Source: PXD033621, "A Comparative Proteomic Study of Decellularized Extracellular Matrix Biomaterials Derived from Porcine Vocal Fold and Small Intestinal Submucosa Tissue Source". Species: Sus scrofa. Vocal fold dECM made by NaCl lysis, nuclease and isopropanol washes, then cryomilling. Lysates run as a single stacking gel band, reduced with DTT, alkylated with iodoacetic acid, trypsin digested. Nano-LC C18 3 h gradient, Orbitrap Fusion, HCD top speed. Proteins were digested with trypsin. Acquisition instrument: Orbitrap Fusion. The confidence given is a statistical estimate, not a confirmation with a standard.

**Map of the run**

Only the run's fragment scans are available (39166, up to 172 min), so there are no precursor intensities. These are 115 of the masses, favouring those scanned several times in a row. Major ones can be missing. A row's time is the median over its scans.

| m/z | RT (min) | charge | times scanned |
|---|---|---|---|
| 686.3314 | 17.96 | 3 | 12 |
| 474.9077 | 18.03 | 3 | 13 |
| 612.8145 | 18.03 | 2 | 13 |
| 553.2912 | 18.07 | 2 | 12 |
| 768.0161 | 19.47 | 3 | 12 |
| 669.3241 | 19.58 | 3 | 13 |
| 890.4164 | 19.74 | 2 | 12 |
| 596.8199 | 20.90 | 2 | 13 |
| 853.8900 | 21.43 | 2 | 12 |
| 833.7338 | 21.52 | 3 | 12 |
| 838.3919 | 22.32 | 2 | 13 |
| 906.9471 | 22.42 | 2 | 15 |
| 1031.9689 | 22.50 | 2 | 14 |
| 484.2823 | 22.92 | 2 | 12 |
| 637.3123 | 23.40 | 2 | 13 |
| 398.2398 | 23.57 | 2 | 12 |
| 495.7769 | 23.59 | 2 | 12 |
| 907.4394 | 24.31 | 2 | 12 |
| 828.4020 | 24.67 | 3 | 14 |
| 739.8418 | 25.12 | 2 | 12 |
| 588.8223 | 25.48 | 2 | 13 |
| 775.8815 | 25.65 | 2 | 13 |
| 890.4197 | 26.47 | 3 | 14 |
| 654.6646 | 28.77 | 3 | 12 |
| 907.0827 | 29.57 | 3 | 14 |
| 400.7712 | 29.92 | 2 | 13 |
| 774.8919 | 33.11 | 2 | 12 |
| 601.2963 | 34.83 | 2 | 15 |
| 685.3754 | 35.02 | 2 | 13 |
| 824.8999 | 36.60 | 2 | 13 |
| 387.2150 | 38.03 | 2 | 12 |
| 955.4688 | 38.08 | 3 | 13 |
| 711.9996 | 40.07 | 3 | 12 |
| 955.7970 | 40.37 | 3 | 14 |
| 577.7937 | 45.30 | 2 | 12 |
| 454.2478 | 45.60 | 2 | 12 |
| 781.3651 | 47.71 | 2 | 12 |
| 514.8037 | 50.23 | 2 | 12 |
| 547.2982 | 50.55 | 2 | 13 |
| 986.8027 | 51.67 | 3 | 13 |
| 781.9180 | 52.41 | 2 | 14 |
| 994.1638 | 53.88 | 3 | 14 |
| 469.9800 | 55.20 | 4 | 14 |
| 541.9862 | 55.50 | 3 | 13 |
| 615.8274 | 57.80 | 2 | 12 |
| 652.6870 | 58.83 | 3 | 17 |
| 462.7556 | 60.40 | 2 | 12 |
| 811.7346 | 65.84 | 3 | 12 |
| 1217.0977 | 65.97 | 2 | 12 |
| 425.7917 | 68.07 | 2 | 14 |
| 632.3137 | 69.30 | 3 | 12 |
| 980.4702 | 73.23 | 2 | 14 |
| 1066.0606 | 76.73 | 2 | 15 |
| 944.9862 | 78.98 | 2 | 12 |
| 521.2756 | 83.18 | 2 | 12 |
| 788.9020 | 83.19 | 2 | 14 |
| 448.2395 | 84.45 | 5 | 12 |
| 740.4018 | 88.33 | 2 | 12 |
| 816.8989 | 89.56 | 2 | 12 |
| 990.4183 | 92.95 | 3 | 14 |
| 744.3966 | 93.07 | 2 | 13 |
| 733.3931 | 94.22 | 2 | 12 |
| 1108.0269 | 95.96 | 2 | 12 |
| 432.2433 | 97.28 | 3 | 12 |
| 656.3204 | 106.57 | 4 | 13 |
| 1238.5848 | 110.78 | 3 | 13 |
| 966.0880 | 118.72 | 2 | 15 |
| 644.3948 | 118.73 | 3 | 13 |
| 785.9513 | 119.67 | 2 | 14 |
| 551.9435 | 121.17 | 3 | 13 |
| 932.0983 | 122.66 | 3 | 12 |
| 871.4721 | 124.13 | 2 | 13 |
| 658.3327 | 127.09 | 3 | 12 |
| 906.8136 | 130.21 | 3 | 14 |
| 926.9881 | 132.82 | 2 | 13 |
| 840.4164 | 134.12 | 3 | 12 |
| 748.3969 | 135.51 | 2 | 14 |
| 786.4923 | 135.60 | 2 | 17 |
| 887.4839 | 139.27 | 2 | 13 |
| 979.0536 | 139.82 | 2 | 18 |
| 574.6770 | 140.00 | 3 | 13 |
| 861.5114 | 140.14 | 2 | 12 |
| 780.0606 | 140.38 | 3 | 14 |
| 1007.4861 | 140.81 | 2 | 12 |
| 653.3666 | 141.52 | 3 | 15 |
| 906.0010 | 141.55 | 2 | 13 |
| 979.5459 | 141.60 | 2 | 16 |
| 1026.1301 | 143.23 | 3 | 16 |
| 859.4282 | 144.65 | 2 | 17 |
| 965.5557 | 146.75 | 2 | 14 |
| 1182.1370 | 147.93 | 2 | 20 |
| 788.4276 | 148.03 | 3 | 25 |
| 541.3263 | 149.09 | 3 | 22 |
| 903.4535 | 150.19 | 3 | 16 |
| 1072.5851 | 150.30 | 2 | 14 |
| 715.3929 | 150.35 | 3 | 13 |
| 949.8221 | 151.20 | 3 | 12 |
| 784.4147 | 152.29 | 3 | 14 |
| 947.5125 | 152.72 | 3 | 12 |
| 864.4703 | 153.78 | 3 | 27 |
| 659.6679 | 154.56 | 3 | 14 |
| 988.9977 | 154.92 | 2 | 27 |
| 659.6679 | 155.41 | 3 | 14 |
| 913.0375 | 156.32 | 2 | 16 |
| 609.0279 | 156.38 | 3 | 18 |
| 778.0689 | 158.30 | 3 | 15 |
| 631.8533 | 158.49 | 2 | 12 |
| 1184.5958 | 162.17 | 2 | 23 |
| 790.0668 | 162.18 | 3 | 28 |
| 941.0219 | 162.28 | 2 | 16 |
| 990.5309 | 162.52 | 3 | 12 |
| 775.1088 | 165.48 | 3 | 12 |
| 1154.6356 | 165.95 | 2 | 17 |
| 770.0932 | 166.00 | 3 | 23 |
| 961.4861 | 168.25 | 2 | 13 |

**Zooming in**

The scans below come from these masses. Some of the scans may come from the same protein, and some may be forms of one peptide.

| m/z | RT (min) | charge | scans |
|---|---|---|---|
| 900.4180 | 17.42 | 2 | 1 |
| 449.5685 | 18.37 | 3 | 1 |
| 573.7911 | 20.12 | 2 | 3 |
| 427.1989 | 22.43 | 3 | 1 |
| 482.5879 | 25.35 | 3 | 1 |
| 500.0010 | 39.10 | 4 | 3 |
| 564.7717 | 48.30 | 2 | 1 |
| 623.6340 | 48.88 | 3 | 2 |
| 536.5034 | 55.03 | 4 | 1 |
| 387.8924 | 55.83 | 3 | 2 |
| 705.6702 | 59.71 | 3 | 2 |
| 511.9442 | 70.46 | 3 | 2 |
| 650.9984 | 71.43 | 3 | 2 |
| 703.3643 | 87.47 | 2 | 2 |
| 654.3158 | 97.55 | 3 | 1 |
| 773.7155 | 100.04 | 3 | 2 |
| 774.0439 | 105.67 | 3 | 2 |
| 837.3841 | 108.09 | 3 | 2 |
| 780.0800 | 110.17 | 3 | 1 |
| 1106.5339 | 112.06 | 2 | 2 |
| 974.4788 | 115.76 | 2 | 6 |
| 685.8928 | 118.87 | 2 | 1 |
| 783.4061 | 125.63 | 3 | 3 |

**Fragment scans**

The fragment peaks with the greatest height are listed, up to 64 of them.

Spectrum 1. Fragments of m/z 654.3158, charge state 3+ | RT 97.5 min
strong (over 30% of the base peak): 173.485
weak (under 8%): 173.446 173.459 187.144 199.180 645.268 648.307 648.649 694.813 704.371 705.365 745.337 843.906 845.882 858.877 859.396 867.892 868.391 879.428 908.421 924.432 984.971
Interpretation: LLSNLFANYAGADTPVEK with a calcium ion in place of two protons (+37.947 Da) (unlocalised)
ID confidence: 40%
Next best: n/a
Source protein: Myosin-7 (MYH7, P79293), if the peptide is right
Interpreted peaks: a2 = 199.180 | prec-H2O+++ = 648.307 | prec-NH3+++ = 648.649 | y16-H2O++ = 858.877 | y16++ = 867.892 | y16++ iso1 = 868.391 | y17++ = 924.432

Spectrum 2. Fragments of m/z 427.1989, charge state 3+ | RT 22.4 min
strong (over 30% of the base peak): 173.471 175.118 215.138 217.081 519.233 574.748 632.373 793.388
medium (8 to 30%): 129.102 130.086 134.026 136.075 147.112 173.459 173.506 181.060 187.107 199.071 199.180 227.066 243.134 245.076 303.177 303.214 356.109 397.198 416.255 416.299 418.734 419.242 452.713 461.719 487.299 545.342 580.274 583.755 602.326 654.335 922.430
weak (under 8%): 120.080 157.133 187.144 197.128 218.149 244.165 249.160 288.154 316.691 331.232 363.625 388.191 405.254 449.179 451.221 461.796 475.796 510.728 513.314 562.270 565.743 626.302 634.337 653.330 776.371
Interpretation: LEDEC[Carboxymethyl]SELKR
ID confidence: 99%
Next best: n/a
Source protein: Myosin-7 (MYH7, P79293)
Interpreted peaks: y1 = 175.118 | SE-H2O internal = 199.071 | a2 = 215.138 | SE internal = 217.081 | ED-H2O internal = 227.066 | b2 = 243.134 | ED internal = 245.076 | y2 = 303.214 | y5++ = 316.691 | y6-H2O++ = 388.191 | y6++ = 397.198 | y3 = 416.299 | y7-H2O++ = 452.713 | y7++ = 461.719 | y8++ = 519.233 | y4 = 545.342 | y9-H2O++ = 574.748 | y9++ = 583.755 | y5 = 632.373 | y6 = 793.388 | y7 = 922.430

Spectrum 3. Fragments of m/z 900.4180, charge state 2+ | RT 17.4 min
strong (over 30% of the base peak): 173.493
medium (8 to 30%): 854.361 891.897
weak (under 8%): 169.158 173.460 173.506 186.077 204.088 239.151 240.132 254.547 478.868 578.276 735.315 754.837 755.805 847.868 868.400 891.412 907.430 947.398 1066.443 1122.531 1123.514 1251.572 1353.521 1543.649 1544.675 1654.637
Interpretation: QKYEESQSELESSQK
ID confidence: 90%
Next best: n/a
Source protein: Myosin-7 (MYH7, P79293)
Interpreted peaks: b2-H2O = 239.151 | b2-NH3 = 240.132 | y5 = 578.276 | b13-NH3++ = 754.837 | prec-H2O++ = 891.412 | prec-NH3++ = 891.897 | y8 = 907.430 | y10 = 1122.531 | y11 = 1251.572 | y13 = 1543.649

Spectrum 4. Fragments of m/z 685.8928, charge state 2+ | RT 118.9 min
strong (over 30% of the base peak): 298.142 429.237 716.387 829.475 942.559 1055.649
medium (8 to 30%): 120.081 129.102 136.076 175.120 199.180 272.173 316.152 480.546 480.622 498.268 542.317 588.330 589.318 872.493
Interpretation: DSLLIIQWNIR
ID confidence: 99%
Next best: n/a
Source protein: Myosin-7 (MYH7, P79293)
Interpreted peaks: y1 = 175.120 | b3-H2O = 298.142 | b3 = 316.152 | b4 = 429.237 | b5 = 542.317 | y4 = 588.330 | y5 = 716.387 | y6 = 829.475 | y7 = 942.559 | y8 = 1055.649

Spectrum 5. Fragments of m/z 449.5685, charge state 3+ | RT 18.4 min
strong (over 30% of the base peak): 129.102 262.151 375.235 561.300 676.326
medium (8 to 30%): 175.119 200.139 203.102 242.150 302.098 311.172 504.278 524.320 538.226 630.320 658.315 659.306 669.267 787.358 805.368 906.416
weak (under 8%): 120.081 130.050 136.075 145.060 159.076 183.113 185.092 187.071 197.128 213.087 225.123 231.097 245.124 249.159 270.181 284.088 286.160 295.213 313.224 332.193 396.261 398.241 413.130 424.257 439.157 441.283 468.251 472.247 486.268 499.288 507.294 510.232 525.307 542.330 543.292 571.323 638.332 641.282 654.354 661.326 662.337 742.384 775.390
Interpretation: AKLQTEN[Deamidated]GELSR
ID confidence: 99%
Next best: n/a
Source protein: Myosin-7 (MYH7, P79293)
Interpreted peaks: GE-CO internal = 159.076 | y1 = 175.119 | b2-NH3 = 183.113 | GE internal = 187.071 | b2 = 200.139 | TE-CO internal = 203.102 | TE-H2O internal = 213.087 | TE internal = 231.097 | LQ internal = 242.150 | y2-NH3 = 245.124 | y2 = 262.151 | EN[Deamidated]G-H2O internal = 284.088 | b3-H2O = 295.213 | EN[Deamidated]G internal = 302.098 | b3 = 313.224 | y3 = 375.235 | b4-NH3 = 424.257 | b4 = 441.283 | y4-H2O = 486.268 | y4 = 504.278 | b5-H2O = 524.320 | b5-NH3 = 525.307 | b5 = 542.330 | y5-H2O = 543.292 | y5 = 561.300 | y11++ = 638.332 | y6-H2O = 658.315 | y6-NH3 = 659.306 | y6 = 676.326 | y7-H2O = 787.358 | y7 = 805.368 | y8 = 906.416

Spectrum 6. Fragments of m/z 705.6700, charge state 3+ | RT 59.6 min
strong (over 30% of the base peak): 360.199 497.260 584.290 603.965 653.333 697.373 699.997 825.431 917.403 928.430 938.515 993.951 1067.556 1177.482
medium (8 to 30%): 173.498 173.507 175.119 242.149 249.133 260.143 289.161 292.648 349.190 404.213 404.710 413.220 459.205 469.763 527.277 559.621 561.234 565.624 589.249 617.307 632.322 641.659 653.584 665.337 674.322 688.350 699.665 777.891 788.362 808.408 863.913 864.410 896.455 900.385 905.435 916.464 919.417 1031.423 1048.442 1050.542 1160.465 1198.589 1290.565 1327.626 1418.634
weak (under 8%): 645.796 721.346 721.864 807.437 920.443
Interpretation: KMEGDLNEMEIQLSHANR
ID confidence: 99%
Next best: n/a
Source protein: Myosin-7 (MYH7, P79293)
Interpreted peaks: y1 = 175.119 | IQ internal = 242.149 | y4++ = 249.133 | b2 = 260.143 | y2 = 289.161 | y5++ = 292.648 | y6++ = 349.190 | y3 = 360.199 | y7-H2O++ = 404.213 | y7-NH3++ = 404.710 | y7++ = 413.220 | b8++ = 459.205 | y8++ = 469.763 | y4 = 497.260 | b5 = 561.234 | y5 = 584.290 | b10++ = 589.249 | b11++ = 645.796 | b6 = 674.322 | y6 = 697.373 | prec-H2O+++ = 699.665 | prec-NH3+++ = 699.997 | y12++ = 721.346 | y13++ = 777.891 | b7 = 788.362 | y7-NH3 = 808.408 | y7 = 825.431 | y15++ = 863.913 | y15++ iso1 = 864.410 | b8-NH3 = 900.385 | b8 = 917.403 | y16-H2O++ = 919.417 | y16++ = 928.430 | y8 = 938.515 | y17++ = 993.951 | b9-NH3 = 1031.423 | b9 = 1048.442 | y9-NH3 = 1050.542 | y9 = 1067.556 | b10-NH3 = 1160.465 | b10 = 1177.482 | y10 = 1198.589 | b11 = 1290.565 | y11 = 1327.626 | b12 = 1418.634

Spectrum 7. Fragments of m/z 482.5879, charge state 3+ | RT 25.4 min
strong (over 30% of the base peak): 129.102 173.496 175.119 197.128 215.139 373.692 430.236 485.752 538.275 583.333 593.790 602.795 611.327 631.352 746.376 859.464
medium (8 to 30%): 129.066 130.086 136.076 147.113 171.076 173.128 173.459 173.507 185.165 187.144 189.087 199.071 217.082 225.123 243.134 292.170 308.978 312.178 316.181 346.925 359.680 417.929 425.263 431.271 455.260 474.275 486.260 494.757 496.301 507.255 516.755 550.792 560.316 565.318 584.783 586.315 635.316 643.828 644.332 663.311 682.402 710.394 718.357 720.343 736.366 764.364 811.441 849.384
Interpretation: KGSSFQTVS[Formyl]ALHR
ID confidence: 70%
Next best: KGSSFQT[Formyl]VSALHR (15%)
These differ only in where the modification sits.
Source protein: Myosin-7 (MYH7, P79293)
Interpreted peaks under the best match: y1 = 175.119 | y2 = 312.178 | b7-H2O++ = 359.680 | y3 = 425.263 | y4 = 496.301 | b5 = 507.255 | y5 = 611.327 | b6 = 635.316 | y6 = 710.394 | b7-H2O = 718.357 | b7 = 736.366 | y7 = 811.441

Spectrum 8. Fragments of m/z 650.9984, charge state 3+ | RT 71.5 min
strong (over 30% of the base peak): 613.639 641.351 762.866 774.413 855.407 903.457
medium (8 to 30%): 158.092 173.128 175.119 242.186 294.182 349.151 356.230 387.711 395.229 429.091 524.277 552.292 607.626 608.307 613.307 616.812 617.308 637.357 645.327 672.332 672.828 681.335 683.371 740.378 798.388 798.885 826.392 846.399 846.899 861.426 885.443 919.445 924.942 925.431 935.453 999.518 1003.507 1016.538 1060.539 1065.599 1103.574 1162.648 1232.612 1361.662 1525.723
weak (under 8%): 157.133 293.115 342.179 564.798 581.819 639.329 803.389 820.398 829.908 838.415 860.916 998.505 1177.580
Interpretation: LKNAYEESLEHLETFK
ID confidence: 99%
Next best: n/a
Source protein: Myosin-7 (MYH7, P79293)
Interpreted peaks: b2 = 242.186 | YE internal = 293.115 | y2 = 294.182 | NAY internal = 349.151 | b3 = 356.230 | y6++ = 387.711 | y3 = 395.229 | y4 = 524.277 | y9++ = 552.292 | y15+++ = 613.307 | y15+++ iso1 = 613.639 | y10++ = 616.812 | y10++ iso1 = 617.308 | y5 = 637.357 | prec-NH3+++ = 645.327 | y11-H2O++ = 672.332 | y11-NH3++ = 672.828 | y11++ = 681.335 | y12++ = 762.866 | y6 = 774.413 | y13++ = 798.388 | y13++ iso1 = 798.885 | b14-H2O++ = 820.398 | y14-H2O++ = 846.399 | y14-NH3++ = 846.899 | y14++ = 855.407 | y7-H2O = 885.443 | y7 = 903.457 | y15++ = 919.445 | b8 = 935.453 | y8-NH3 = 999.518 | y8 = 1016.538 | y9 = 1103.574 | b10 = 1177.580 | y10 = 1232.612 | y11 = 1361.662

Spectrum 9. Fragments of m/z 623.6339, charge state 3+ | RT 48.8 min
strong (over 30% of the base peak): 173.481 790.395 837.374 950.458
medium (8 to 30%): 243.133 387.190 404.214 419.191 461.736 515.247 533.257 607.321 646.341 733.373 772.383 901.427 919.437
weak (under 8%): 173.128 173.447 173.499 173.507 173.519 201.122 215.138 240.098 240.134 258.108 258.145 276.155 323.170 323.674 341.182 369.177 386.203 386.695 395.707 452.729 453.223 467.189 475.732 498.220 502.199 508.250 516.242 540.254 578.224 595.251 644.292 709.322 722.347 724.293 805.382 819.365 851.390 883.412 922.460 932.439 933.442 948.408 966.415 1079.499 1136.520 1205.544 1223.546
Interpretation: LEQHVDDLEGSLEQEK
ID confidence: 99%
Next best: n/a
Source protein: Myosin-7 (MYH7, P79293)
Interpreted peaks: SL-CO internal = 173.128 | SL internal = 201.122 | a2 = 215.138 | EQ-H2O internal = 240.098 | b2 = 243.133 | EQ internal = 258.108 | y2-H2O = 258.145 | y2 = 276.155 | y5++ = 323.674 | y3-H2O = 386.203 | y7-H2O++ = 386.695 | y3-NH3 = 387.190 | y3 = 404.214 | b7++ = 419.191 | HVDD internal = 467.189 | b8++ = 475.732 | b4 = 508.250 | y4-H2O = 515.247 | y4 = 533.257 | b9++ = 540.254 | b5 = 607.321 | y5 = 646.341 | b6 = 722.347 | y6 = 733.373 | y7-H2O = 772.383 | y7 = 790.395 | b7-H2O = 819.365 | b7 = 837.374 | y8-H2O = 901.427 | y8 = 919.437 | a8 = 922.460 | b8-H2O = 932.439 | b8 = 950.458 | b9 = 1079.499 | b10 = 1136.520 | b11-H2O = 1205.544 | b11 = 1223.546

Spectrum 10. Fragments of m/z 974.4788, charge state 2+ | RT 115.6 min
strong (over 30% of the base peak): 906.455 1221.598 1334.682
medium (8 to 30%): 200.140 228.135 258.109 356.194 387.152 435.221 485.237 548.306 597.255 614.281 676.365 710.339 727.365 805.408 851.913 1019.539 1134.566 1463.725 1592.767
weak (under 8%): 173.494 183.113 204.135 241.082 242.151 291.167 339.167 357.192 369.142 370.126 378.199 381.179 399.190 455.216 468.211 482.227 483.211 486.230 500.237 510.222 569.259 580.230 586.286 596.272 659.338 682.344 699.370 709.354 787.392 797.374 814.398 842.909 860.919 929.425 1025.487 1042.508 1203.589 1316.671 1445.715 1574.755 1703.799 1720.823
Interpretation: NLQEEISDLTEQLGSSGK
ID confidence: 99%
Next best: n/a
Source protein: Myosin-7 (MYH7, P79293)
Interpreted peaks: a2 = 200.140 | y2 = 204.135 | b2 = 228.135 | LQ internal = 242.151 | QE internal = 258.109 | y3 = 291.167 | b3-NH3 = 339.167 | b3 = 356.194 | QEE-H2O internal = 369.142 | y4 = 378.199 | QEE internal = 387.152 | y5 = 435.221 | b4-NH3 = 468.211 | b4 = 485.237 | LQEE internal = 500.237 | y6 = 548.306 | a5 = 586.286 | b5-H2O = 596.272 | b5-NH3 = 597.255 | b5 = 614.281 | y7-NH3 = 659.338 | y7 = 676.365 | a6 = 699.370 | b6-H2O = 709.354 | b6-NH3 = 710.339 | b6 = 727.365 | y8-H2O = 787.392 | b7-NH3 = 797.374 | y8 = 805.408 | b7 = 814.398 | y16-H2O++ = 851.913 | y16++ = 860.919 | y9 = 906.455 | b8 = 929.425 | y10 = 1019.539 | b9-NH3 = 1025.487 | b9 = 1042.508 | y11 = 1134.566 | y12-H2O = 1203.589 | y12 = 1221.598 | y13-H2O = 1316.671 | y13 = 1334.682 | y14-H2O = 1445.715 | y14 = 1463.725 | y15-H2O = 1574.755 | y15 = 1592.767 | y16-NH3 = 1703.799 | y16 = 1720.823

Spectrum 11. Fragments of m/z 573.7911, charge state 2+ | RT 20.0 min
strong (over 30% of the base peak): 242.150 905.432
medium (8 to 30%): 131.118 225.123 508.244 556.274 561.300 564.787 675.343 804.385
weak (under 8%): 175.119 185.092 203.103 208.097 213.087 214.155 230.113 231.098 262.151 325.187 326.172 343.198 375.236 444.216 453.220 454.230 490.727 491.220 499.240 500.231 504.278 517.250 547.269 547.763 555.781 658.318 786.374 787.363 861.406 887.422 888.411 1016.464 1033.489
Against scan 5, the neutral mass is about 200.12 Da lighter. Recurring here: scan 5's y1, y2, y3, y4 and y5.
Interpretation: LQTENGELSR
ID confidence: 99%
Next best: n/a
Source protein: Myosin-7 (MYH7, P79293)
Interpreted peaks: y1 = 175.119 | TE-CO internal = 203.103 | TE-H2O internal = 213.087 | a2 = 214.155 | b2-NH3 = 225.123 | QT internal = 230.113 | TE internal = 231.098 | b2 = 242.150 | y2 = 262.151 | b3-H2O = 325.187 | b3-NH3 = 326.172 | b3 = 343.198 | y3 = 375.236 | y8-H2O++ = 444.216 | y8++ = 453.220 | b4-H2O = 454.230 | y4 = 504.278 | y9-H2O++ = 508.244 | y9++ = 517.250 | y5 = 561.300 | prec-H2O++ = 564.787 | y6-NH3 = 658.318 | y6 = 675.343 | y7-H2O = 786.374 | y7-NH3 = 787.363 | y7 = 804.385 | y8-H2O = 887.422 | y8-NH3 = 888.411 | y8 = 905.432 | y9-NH3 = 1016.464 | y9 = 1033.489

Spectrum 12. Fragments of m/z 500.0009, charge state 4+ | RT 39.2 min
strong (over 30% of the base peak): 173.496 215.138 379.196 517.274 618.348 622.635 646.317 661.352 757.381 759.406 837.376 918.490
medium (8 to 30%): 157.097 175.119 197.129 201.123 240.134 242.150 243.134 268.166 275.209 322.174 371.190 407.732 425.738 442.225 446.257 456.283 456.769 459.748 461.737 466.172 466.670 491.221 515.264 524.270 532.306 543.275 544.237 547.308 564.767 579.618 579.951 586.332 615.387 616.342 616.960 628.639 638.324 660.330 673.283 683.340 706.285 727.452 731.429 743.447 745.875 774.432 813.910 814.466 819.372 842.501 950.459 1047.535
Relative to scan 9, this peptide measures about 128.09 Da heavier. The peaks in common include that scan's b2, b7 and b8. Shifted by that mass: that scan's y3 to 532.306 (y4 here), y4 to 661.352 (y5 here), y5 to 774.432 (y6 here), y7 to 918.490 (y8 here), y8 to 1047.535 (y9 here).
Interpretation: LEQHVDDLEGSLEQEKK
ID confidence: 99%
Next best: n/a
Source protein: Myosin-7 (MYH7, P79293)
Interpreted peaks: a2 = 215.138 | b2 = 243.134 | y2 = 275.209 | y5-H2O++ = 322.174 | b3 = 371.190 | y8++ = 459.748 | b4-NH3 = 491.221 | y9-H2O++ = 515.264 | y9++ = 524.270 | y4 = 532.306 | y16+++ = 628.639 | y11++ = 638.324 | y5 = 661.352 | y6 = 774.432 | y14++ = 813.910 | b7-H2O = 819.372 | b7 = 837.376 | y8 = 918.490 | b8 = 950.459 | y9 = 1047.535

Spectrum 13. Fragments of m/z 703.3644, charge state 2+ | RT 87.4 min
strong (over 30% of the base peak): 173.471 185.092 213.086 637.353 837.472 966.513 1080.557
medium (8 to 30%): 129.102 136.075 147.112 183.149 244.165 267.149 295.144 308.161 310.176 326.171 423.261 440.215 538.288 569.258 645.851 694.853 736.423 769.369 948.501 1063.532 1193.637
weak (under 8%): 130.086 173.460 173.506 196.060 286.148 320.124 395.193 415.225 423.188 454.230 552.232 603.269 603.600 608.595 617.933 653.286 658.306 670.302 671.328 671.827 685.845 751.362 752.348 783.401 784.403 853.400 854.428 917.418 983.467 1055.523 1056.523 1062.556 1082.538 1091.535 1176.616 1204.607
Interpretation: DPLNETVVDLYK
ID confidence: 99%
Next best: n/a
Source protein: Myosin-7 (MYH7, P79293)
Interpreted peaks: y1-H2O = 129.102 | y1-NH3 = 130.086 | imm Y = 136.075 | y1 = 147.112 | a2 = 185.092 | b2 = 213.086 | b3-H2O = 308.161 | y2 = 310.176 | b3 = 326.171 | b4-NH3 = 423.188 | y3 = 423.261 | b4 = 440.215 | PLNE internal = 454.230 | y4 = 538.288 | b5-NH3 = 552.232 | b5 = 569.258 | y5 = 637.353 | y11++ = 645.851 | b6-NH3 = 653.286 | b6 = 670.302 | prec-NH3++ = 694.853 | y6 = 736.423 | b7-H2O = 751.362 | b7-NH3 = 752.348 | b7 = 769.369 | y7 = 837.472 | y8-H2O = 948.501 | y8 = 966.513 | b9 = 983.467 | y9-H2O = 1062.556 | y9-NH3 = 1063.532 | y9 = 1080.557 | y10-NH3 = 1176.616 | y10 = 1193.637

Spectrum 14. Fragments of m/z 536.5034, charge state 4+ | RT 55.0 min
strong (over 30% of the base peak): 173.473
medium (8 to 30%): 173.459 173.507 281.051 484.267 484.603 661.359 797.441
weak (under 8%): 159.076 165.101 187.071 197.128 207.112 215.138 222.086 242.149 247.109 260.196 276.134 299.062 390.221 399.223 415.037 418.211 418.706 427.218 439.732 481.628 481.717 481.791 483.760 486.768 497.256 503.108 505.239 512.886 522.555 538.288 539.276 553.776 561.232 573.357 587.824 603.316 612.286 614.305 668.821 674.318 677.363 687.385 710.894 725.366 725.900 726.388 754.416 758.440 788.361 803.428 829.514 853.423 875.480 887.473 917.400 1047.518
Interpretation: KMEGDLNEMEIQLS[Formyl]HANR
ID confidence: 40%
Next best: n/a
Source protein: Myosin-7 (MYH7, P79293), if the peptide is right
Interpreted peaks: y7-H2O++ = 418.211 | y7-NH3++ = 418.706 | y7++ = 427.218 | y8++ = 483.760 | y4 = 497.256 | y9-H2O++ = 539.276 | b5 = 561.232 | y5 = 612.286 | b6 = 674.318 | y6 = 725.366 | b7 = 788.361 | y7 = 853.423 | b8 = 917.400

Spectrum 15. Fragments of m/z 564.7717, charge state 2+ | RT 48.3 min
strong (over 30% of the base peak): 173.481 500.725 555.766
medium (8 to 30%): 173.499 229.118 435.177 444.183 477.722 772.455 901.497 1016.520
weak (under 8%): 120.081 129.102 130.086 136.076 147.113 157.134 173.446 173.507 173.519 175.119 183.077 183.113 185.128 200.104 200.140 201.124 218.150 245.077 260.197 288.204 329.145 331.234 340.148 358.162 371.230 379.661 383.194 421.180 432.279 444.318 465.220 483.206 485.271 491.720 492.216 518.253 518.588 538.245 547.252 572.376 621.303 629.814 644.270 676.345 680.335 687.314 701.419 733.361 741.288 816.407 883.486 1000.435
Interpretation: AQLEFNQIK, carrying a calcium ion in place of two protons (+37.947 Da) at an undetermined site
ID confidence: 40%
Next best: n/a
Source protein: Myosin-7 (MYH7, P79293), if the peptide is right
Interpreted peaks: imm F = 120.081 | y1-H2O = 129.102 | y1-NH3 = 130.086 | y1 = 147.113 | b2-NH3 = 183.077 | b2 = 200.104 | y2 = 260.197 | y3-NH3 = 371.230 | y7++ = 465.220 | y4-NH3 = 485.271 | prec-H2O++ = 555.766 | b6 = 741.288

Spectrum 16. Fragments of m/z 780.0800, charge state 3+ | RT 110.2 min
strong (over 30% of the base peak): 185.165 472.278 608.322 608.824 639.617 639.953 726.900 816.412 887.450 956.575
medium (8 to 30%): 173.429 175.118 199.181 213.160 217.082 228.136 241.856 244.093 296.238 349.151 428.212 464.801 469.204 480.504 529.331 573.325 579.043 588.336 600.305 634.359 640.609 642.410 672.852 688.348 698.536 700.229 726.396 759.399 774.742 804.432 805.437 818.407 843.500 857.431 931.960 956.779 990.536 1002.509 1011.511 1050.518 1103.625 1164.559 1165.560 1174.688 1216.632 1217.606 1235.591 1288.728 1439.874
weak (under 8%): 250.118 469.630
Interpretation: SSLKLLSNLFANYAGADTPVEK
ID confidence: 99%
Next best: n/a
Source protein: Myosin-7 (MYH7, P79293)
Interpreted peaks: DT internal = 217.082 | NL internal = 228.136 | GAD internal = 244.093 | ANY internal = 349.151 | y4 = 472.278 | b5 = 529.331 | y5 = 573.325 | b6 = 642.410 | y6 = 688.348 | b13++ = 726.396 | b13++ iso1 = 726.900 | y7 = 759.399 | y8 = 816.412 | b8 = 843.500 | y9 = 887.450 | b9 = 956.575 | y10 = 1050.518 | b10 = 1103.625 | y11 = 1164.559 | y11 iso1 = 1165.560 | b11 = 1174.688 | y12 = 1235.591 | b12 = 1288.728

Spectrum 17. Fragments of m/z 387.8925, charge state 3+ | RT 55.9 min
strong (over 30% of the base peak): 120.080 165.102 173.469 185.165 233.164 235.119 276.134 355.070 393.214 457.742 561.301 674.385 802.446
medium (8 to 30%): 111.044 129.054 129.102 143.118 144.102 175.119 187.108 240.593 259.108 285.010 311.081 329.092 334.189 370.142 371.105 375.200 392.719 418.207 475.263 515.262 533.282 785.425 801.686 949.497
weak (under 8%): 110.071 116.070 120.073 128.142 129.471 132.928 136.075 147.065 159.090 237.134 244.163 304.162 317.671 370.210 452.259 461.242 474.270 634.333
Interpretation: VIFQLK[Carboxymethyl]AER
ID confidence: 75%
Next best: n/a
Source protein: Myosin-7 (MYH7, P79293), if the peptide is right
Interpreted peaks: imm F = 120.080 | y1 = 175.119 | a2 = 185.165 | FQ internal = 276.134 | y2 = 304.162 | y3 = 375.200 | y6-H2O++ = 392.719 | y6-NH3++ = 393.214 | y7++ = 475.263 | y4 = 561.301 | y5 = 674.385 | y6-NH3 = 785.425 | y6 = 802.446

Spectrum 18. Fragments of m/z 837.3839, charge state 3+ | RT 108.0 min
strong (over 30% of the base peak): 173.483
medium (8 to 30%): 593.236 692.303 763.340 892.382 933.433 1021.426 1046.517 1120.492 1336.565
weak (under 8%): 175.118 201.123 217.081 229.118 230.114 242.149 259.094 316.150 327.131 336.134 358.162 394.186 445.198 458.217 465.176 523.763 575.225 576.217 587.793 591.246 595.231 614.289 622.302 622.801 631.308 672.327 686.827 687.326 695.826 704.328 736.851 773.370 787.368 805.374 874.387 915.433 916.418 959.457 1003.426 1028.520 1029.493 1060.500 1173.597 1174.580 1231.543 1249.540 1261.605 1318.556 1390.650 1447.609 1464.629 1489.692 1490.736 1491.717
Interpretation: KMESDLTQLQSEVEEAVQEC[Carboxymethyl]R
ID confidence: 99%
Next best: n/a
Source protein: a variant or close relative of Myosin-7 (MYH7, P79293)
Interpreted peaks: y1 = 175.118 | DL-CO internal = 201.123 | ES internal = 217.081 | DL internal = 229.118 | TQ internal = 230.114 | QL internal = 242.149 | EE internal = 259.094 | SDL internal = 316.150 | y2 = 336.134 | EVE internal = 358.162 | b7-H2O++ = 394.186 | b8-H2O++ = 458.217 | y3 = 465.176 | b9++ = 523.763 | y4-H2O = 575.225 | b10++ = 587.793 | b5 = 591.246 | y4 = 593.236 | b11-H2O++ = 622.302 | b11-H2O++ iso1 = 622.801 | b11++ = 631.308 | b12-H2O++ = 686.827 | b12-H2O++ iso1 = 687.326 | y5 = 692.303 | b12++ = 695.826 | b6 = 704.328 | b13-NH3++ = 736.851 | y6 = 763.340 | b7-H2O = 787.368 | b7 = 805.374 | y7 = 892.382 | b8 = 933.433 | b17++ = 959.457 | y8 = 1021.426 | b9-NH3 = 1029.493 | b9 = 1046.517 | y9 = 1120.492 | b10 = 1174.580 | y10 = 1249.540 | b11 = 1261.605 | y11-H2O = 1318.556 | y11 = 1336.565 | b12 = 1390.650 | y12-NH3 = 1447.609 | y12 = 1464.629

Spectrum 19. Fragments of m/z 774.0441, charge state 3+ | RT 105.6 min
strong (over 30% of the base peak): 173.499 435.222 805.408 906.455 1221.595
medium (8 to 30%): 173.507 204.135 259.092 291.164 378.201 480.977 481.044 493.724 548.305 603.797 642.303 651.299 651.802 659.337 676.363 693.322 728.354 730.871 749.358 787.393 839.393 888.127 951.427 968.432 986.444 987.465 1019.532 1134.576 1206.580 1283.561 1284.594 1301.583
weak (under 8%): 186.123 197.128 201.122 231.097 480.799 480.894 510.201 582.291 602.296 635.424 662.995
Compared with scan 10, the neutral mass is about 372.17 Da heavier. Shared peaks include scan 10's y5, y6, y7, y8, y9, y10, y11 and y12. Moved by the same mass: scan 10's b3 to 728.354 (b6 here), b5 to 986.444 (b8 here), b8 to 1301.583 (b11 here).
Interpretation: EN[Deamidated]KNLQEEISDLTEQLGSSGK
ID confidence: 50%
Next best: ENKN[Deamidated]LQEEISDLTEQLGSSGK (45%)
These differ only in where the modification sits.
Source protein: Myosin-7 (MYH7, P79293)
Interpreted peaks under the best match: y2-H2O = 186.123 | IS internal = 201.122 | y2 = 204.135 | TE internal = 231.097 | EE internal = 259.092 | y3 = 291.164 | y4 = 378.201 | y5 = 435.222 | b8++ = 493.724 | y6 = 548.305 | b5-H2O = 582.291 | y12-H2O++ = 602.296 | b11-H2O++ = 642.303 | b11++ = 651.299 | b11++ iso1 = 651.802 | y7-NH3 = 659.337 | y7 = 676.363 | b6 = 728.354 | b13-H2O++ = 749.358 | y8-H2O = 787.393 | y8 = 805.408 | b7-H2O = 839.393 | y9 = 906.455 | b8-H2O = 968.432 | b8 = 986.444 | y10 = 1019.532 | y11 = 1134.576 | y12 = 1221.595 | b11-H2O = 1283.561 | b11 = 1301.583

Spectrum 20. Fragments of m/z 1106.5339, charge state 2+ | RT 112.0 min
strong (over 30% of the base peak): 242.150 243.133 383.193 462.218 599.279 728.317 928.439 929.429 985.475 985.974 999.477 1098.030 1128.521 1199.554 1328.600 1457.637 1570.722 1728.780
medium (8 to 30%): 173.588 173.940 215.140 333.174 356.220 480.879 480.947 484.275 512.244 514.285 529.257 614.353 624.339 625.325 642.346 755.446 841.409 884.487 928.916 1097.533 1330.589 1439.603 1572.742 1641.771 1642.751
Interpretation: LELQSALEEAEASLEHEEGK
ID confidence: 99%
Next best: n/a
Source protein: Myosin-7 (MYH7, P79293)
Interpreted peaks: a2 = 215.140 | LQ internal = 242.150 | b2 = 243.133 | y3 = 333.174 | b3 = 356.220 | y4 = 462.218 | b4 = 484.275 | y5 = 599.279 | a6 = 614.353 | b6-H2O = 624.339 | b6-NH3 = 625.325 | b6 = 642.346 | y6 = 728.317 | y7 = 841.409 | b8 = 884.487 | y8 = 928.439 | y17++ = 928.916 | y18++ = 985.475 | y18++ iso1 = 985.974 | y9 = 999.477 | prec-H2O++ = 1097.533 | prec-NH3++ = 1098.030 | y10 = 1128.521 | y11 = 1199.554 | y12 = 1328.600 | y13-H2O = 1439.603 | y13 = 1457.637 | y14 = 1570.722 | y15 = 1641.771 | y16 = 1728.780

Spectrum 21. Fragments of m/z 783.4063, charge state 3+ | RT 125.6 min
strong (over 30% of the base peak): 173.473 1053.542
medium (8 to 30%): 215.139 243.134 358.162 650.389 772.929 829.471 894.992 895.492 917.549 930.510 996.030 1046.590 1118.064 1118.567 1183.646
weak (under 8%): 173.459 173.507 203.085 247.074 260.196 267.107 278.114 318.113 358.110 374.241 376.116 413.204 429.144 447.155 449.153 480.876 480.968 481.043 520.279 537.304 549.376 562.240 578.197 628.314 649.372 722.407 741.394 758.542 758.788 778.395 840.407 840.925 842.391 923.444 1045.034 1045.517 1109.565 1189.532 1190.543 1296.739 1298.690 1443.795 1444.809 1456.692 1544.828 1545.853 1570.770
Interpretation: IEDMAMLTFLHEPAVLYNLK
ID confidence: 99%
Next best: n/a
Source protein: Myosin-7 (MYH7, P79293)
Interpreted peaks: MA internal = 203.085 | a2 = 215.139 | b2 = 243.134 | DM internal = 247.074 | y2 = 260.196 | HE internal = 267.107 | YN internal = 278.114 | DMA internal = 318.113 | EDM-H2O internal = 358.110 | b3 = 358.162 | y3 = 374.241 | EDM internal = 376.116 | EDMA internal = 447.155 | DMAM internal = 449.153 | y4-NH3 = 520.279 | y4 = 537.304 | y5 = 650.389 | y12++ = 722.407 | y13++ = 772.929 | y14++ = 829.471 | y15++ = 894.992 | y15++ iso1 = 895.492 | y8 = 917.549 | y16++ = 930.510 | y17++ = 996.030 | y18-NH3++ = 1045.034 | y9 = 1046.590 | y18++ = 1053.542 | y19++ = 1118.064 | y19++ iso1 = 1118.567 | y10 = 1183.646 | y11 = 1296.739 | y12 = 1443.795 | y12 iso1 = 1444.809

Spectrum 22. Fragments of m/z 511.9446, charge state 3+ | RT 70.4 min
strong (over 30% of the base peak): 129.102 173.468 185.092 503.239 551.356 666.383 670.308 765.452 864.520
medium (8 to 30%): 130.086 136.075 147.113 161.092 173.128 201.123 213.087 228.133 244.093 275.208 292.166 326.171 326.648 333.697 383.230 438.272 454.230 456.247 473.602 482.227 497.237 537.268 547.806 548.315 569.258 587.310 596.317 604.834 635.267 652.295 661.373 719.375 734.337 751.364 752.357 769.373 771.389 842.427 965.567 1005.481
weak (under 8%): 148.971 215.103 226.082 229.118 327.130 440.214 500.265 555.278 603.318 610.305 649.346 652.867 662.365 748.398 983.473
Against scan 13, the neutral mass is about 128.10 Da heavier. The peaks in common include that scan's b2, b3, b4, b5, b6, b7, b9 and y1. Moved by the same mass: scan 13's y2 to 438.272 (y3 here), y3 to 551.356 (y4 here), y4 to 666.383 (y5 here), y5 to 765.452 (y6 here), y6 to 864.520 (y7 here).
Interpretation: DPLNETVVDLYKK
ID confidence: 95%
Next best: n/a
Source protein: Myosin-7 (MYH7, P79293)
Interpreted peaks: y1-H2O = 129.102 | y1-NH3 = 130.086 | imm Y = 136.075 | y1 = 147.113 | TV-CO internal = 173.128 | a2 = 185.092 | TV internal = 201.123 | b2 = 213.087 | VD internal = 215.103 | NE-H2O internal = 226.082 | LN internal = 228.133 | DL internal = 229.118 | NE internal = 244.093 | y2 = 275.208 | YK internal = 292.166 | b3 = 326.171 | y5++ = 333.697 | y6++ = 383.230 | y3 = 438.272 | b4 = 440.214 | PLNE internal = 454.230 | y12+++ = 473.602 | y9++ = 547.806 | y4 = 551.356 | PLNET internal = 555.278 | b5 = 569.258 | y10-NH3++ = 596.317 | y10++ = 604.834 | b6-H2O = 652.295 | y11++ = 661.373 | y5 = 666.383 | b6 = 670.308 | b7-H2O = 751.364 | y6 = 765.452 | b7 = 769.373 | y7 = 864.520 | y8 = 965.567 | b9 = 983.473

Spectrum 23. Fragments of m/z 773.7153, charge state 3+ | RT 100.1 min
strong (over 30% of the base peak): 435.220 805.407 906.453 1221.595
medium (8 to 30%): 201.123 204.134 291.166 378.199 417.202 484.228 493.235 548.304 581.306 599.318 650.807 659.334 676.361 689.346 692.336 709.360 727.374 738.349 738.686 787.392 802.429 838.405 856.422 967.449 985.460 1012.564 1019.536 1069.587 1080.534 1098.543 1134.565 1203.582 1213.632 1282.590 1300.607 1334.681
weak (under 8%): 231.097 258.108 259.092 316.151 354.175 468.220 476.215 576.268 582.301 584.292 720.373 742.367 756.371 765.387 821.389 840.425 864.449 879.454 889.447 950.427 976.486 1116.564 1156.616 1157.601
Compared with scan 10, the neutral mass is about 371.18 Da heavier. The peaks in common include that scan's y6, y7, y8, y9, y10, y11, y12 and y13. Moved by the same mass: that scan's b2 to 599.318 (b5 here), b3 to 727.374 (b6 here), b4 to 856.422 (b7 here), b5 to 985.460 (b8 here), b6 to 1098.543 (b9 here).
Interpretation: ENKNLQEEISDLTEQLGSSGK
ID confidence: 99%
Next best: n/a
Source protein: Myosin-7 (MYH7, P79293)
Interpreted peaks: IS internal = 201.123 | y2 = 204.134 | TE internal = 231.097 | QE internal = 258.108 | EE internal = 259.092 | y3 = 291.166 | ISD internal = 316.151 | b3-H2O = 354.175 | y4 = 378.199 | y5 = 435.220 | b4-H2O = 468.220 | b8-H2O++ = 484.228 | b8++ = 493.235 | y6 = 548.304 | b5-H2O = 581.306 | b10-H2O++ = 584.292 | b5 = 599.318 | b11++ = 650.807 | y7-NH3 = 659.334 | y7 = 676.361 | b6-H2O = 709.360 | b6 = 727.374 | y8-H2O = 787.392 | y8 = 805.407 | b7-H2O = 838.405 | b7 = 856.422 | y9 = 906.453 | b8-H2O = 967.449 | b8 = 985.460 | y10 = 1019.536 | b9-H2O = 1080.534 | b9 = 1098.543 | y11-H2O = 1116.564 | y11 = 1134.565 | y12-H2O = 1203.582 | y12 = 1221.595 | b11-H2O = 1282.590 | b11 = 1300.607 | y13 = 1334.681

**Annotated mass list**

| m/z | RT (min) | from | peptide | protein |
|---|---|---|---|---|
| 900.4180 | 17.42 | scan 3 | QKYEESQSELESSQK | MYH7 |
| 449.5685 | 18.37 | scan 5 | AKLQTEN[Deamidated]GELSR | MYH7 |
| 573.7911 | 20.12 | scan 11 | LQTENGELSR | MYH7 |
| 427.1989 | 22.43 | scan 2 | LEDEC[Carboxymethyl]SELKR | MYH7 |
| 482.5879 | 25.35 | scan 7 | KGSSFQTVS[Formyl]ALHR (site uncertain) | MYH7 |
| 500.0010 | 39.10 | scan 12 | LEQHVDDLEGSLEQEKK | MYH7 |
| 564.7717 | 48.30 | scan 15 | AQLEFNQIK and a calcium ion in place of two protons (+37.947 Da), position not fixed by the fragments (only a guess) | MYH7, if the peptide is right |
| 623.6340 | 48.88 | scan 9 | LEQHVDDLEGSLEQEK | MYH7 |
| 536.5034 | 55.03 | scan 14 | KMEGDLNEMEIQLS[Formyl]HANR (only a guess) | MYH7, if the peptide is right |
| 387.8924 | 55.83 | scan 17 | VIFQLK[Carboxymethyl]AER (uncertain) | MYH7, if the peptide is right |
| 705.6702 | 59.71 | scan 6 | KMEGDLNEMEIQLSHANR | MYH7 |
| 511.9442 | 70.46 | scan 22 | DPLNETVVDLYKK | MYH7 |
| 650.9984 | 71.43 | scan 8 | LKNAYEESLEHLETFK | MYH7 |
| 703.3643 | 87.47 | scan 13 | DPLNETVVDLYK | MYH7 |
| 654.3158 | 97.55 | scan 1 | LLSNLFANYAGADTPVEK with a calcium ion in place of two protons (+37.947 Da) (unlocalised) (only a guess) | MYH7, if the peptide is right |
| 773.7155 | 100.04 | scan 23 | ENKNLQEEISDLTEQLGSSGK | MYH7 |
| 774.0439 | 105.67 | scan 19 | EN[Deamidated]KNLQEEISDLTEQLGSSGK (site uncertain) | MYH7 |
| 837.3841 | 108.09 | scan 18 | KMESDLTQLQSEVEEAVQEC[Carboxymethyl]R | a variant or close relative of MYH7 |
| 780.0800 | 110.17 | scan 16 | SSLKLLSNLFANYAGADTPVEK | MYH7 |
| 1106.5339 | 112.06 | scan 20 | LELQSALEEAEASLEHEEGK | MYH7 |
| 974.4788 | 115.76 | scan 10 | NLQEEISDLTEQLGSSGK | MYH7 |
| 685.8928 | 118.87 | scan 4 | DSLLIIQWNIR | MYH7 |
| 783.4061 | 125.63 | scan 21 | IEDMAMLTFLHEPAVLYNLK | MYH7 |

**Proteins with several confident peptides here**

- Scans 2, 3, 4, 5, 6, 7, 8, 9, 10, 11, 12, 13, 16, 18, 19, 20, 21, 22 and 23: 18 peptides of Myosin-7 (MYH7, P79293) or of its close relatives. Scans 1, 14, 15 and 17 may belong here too.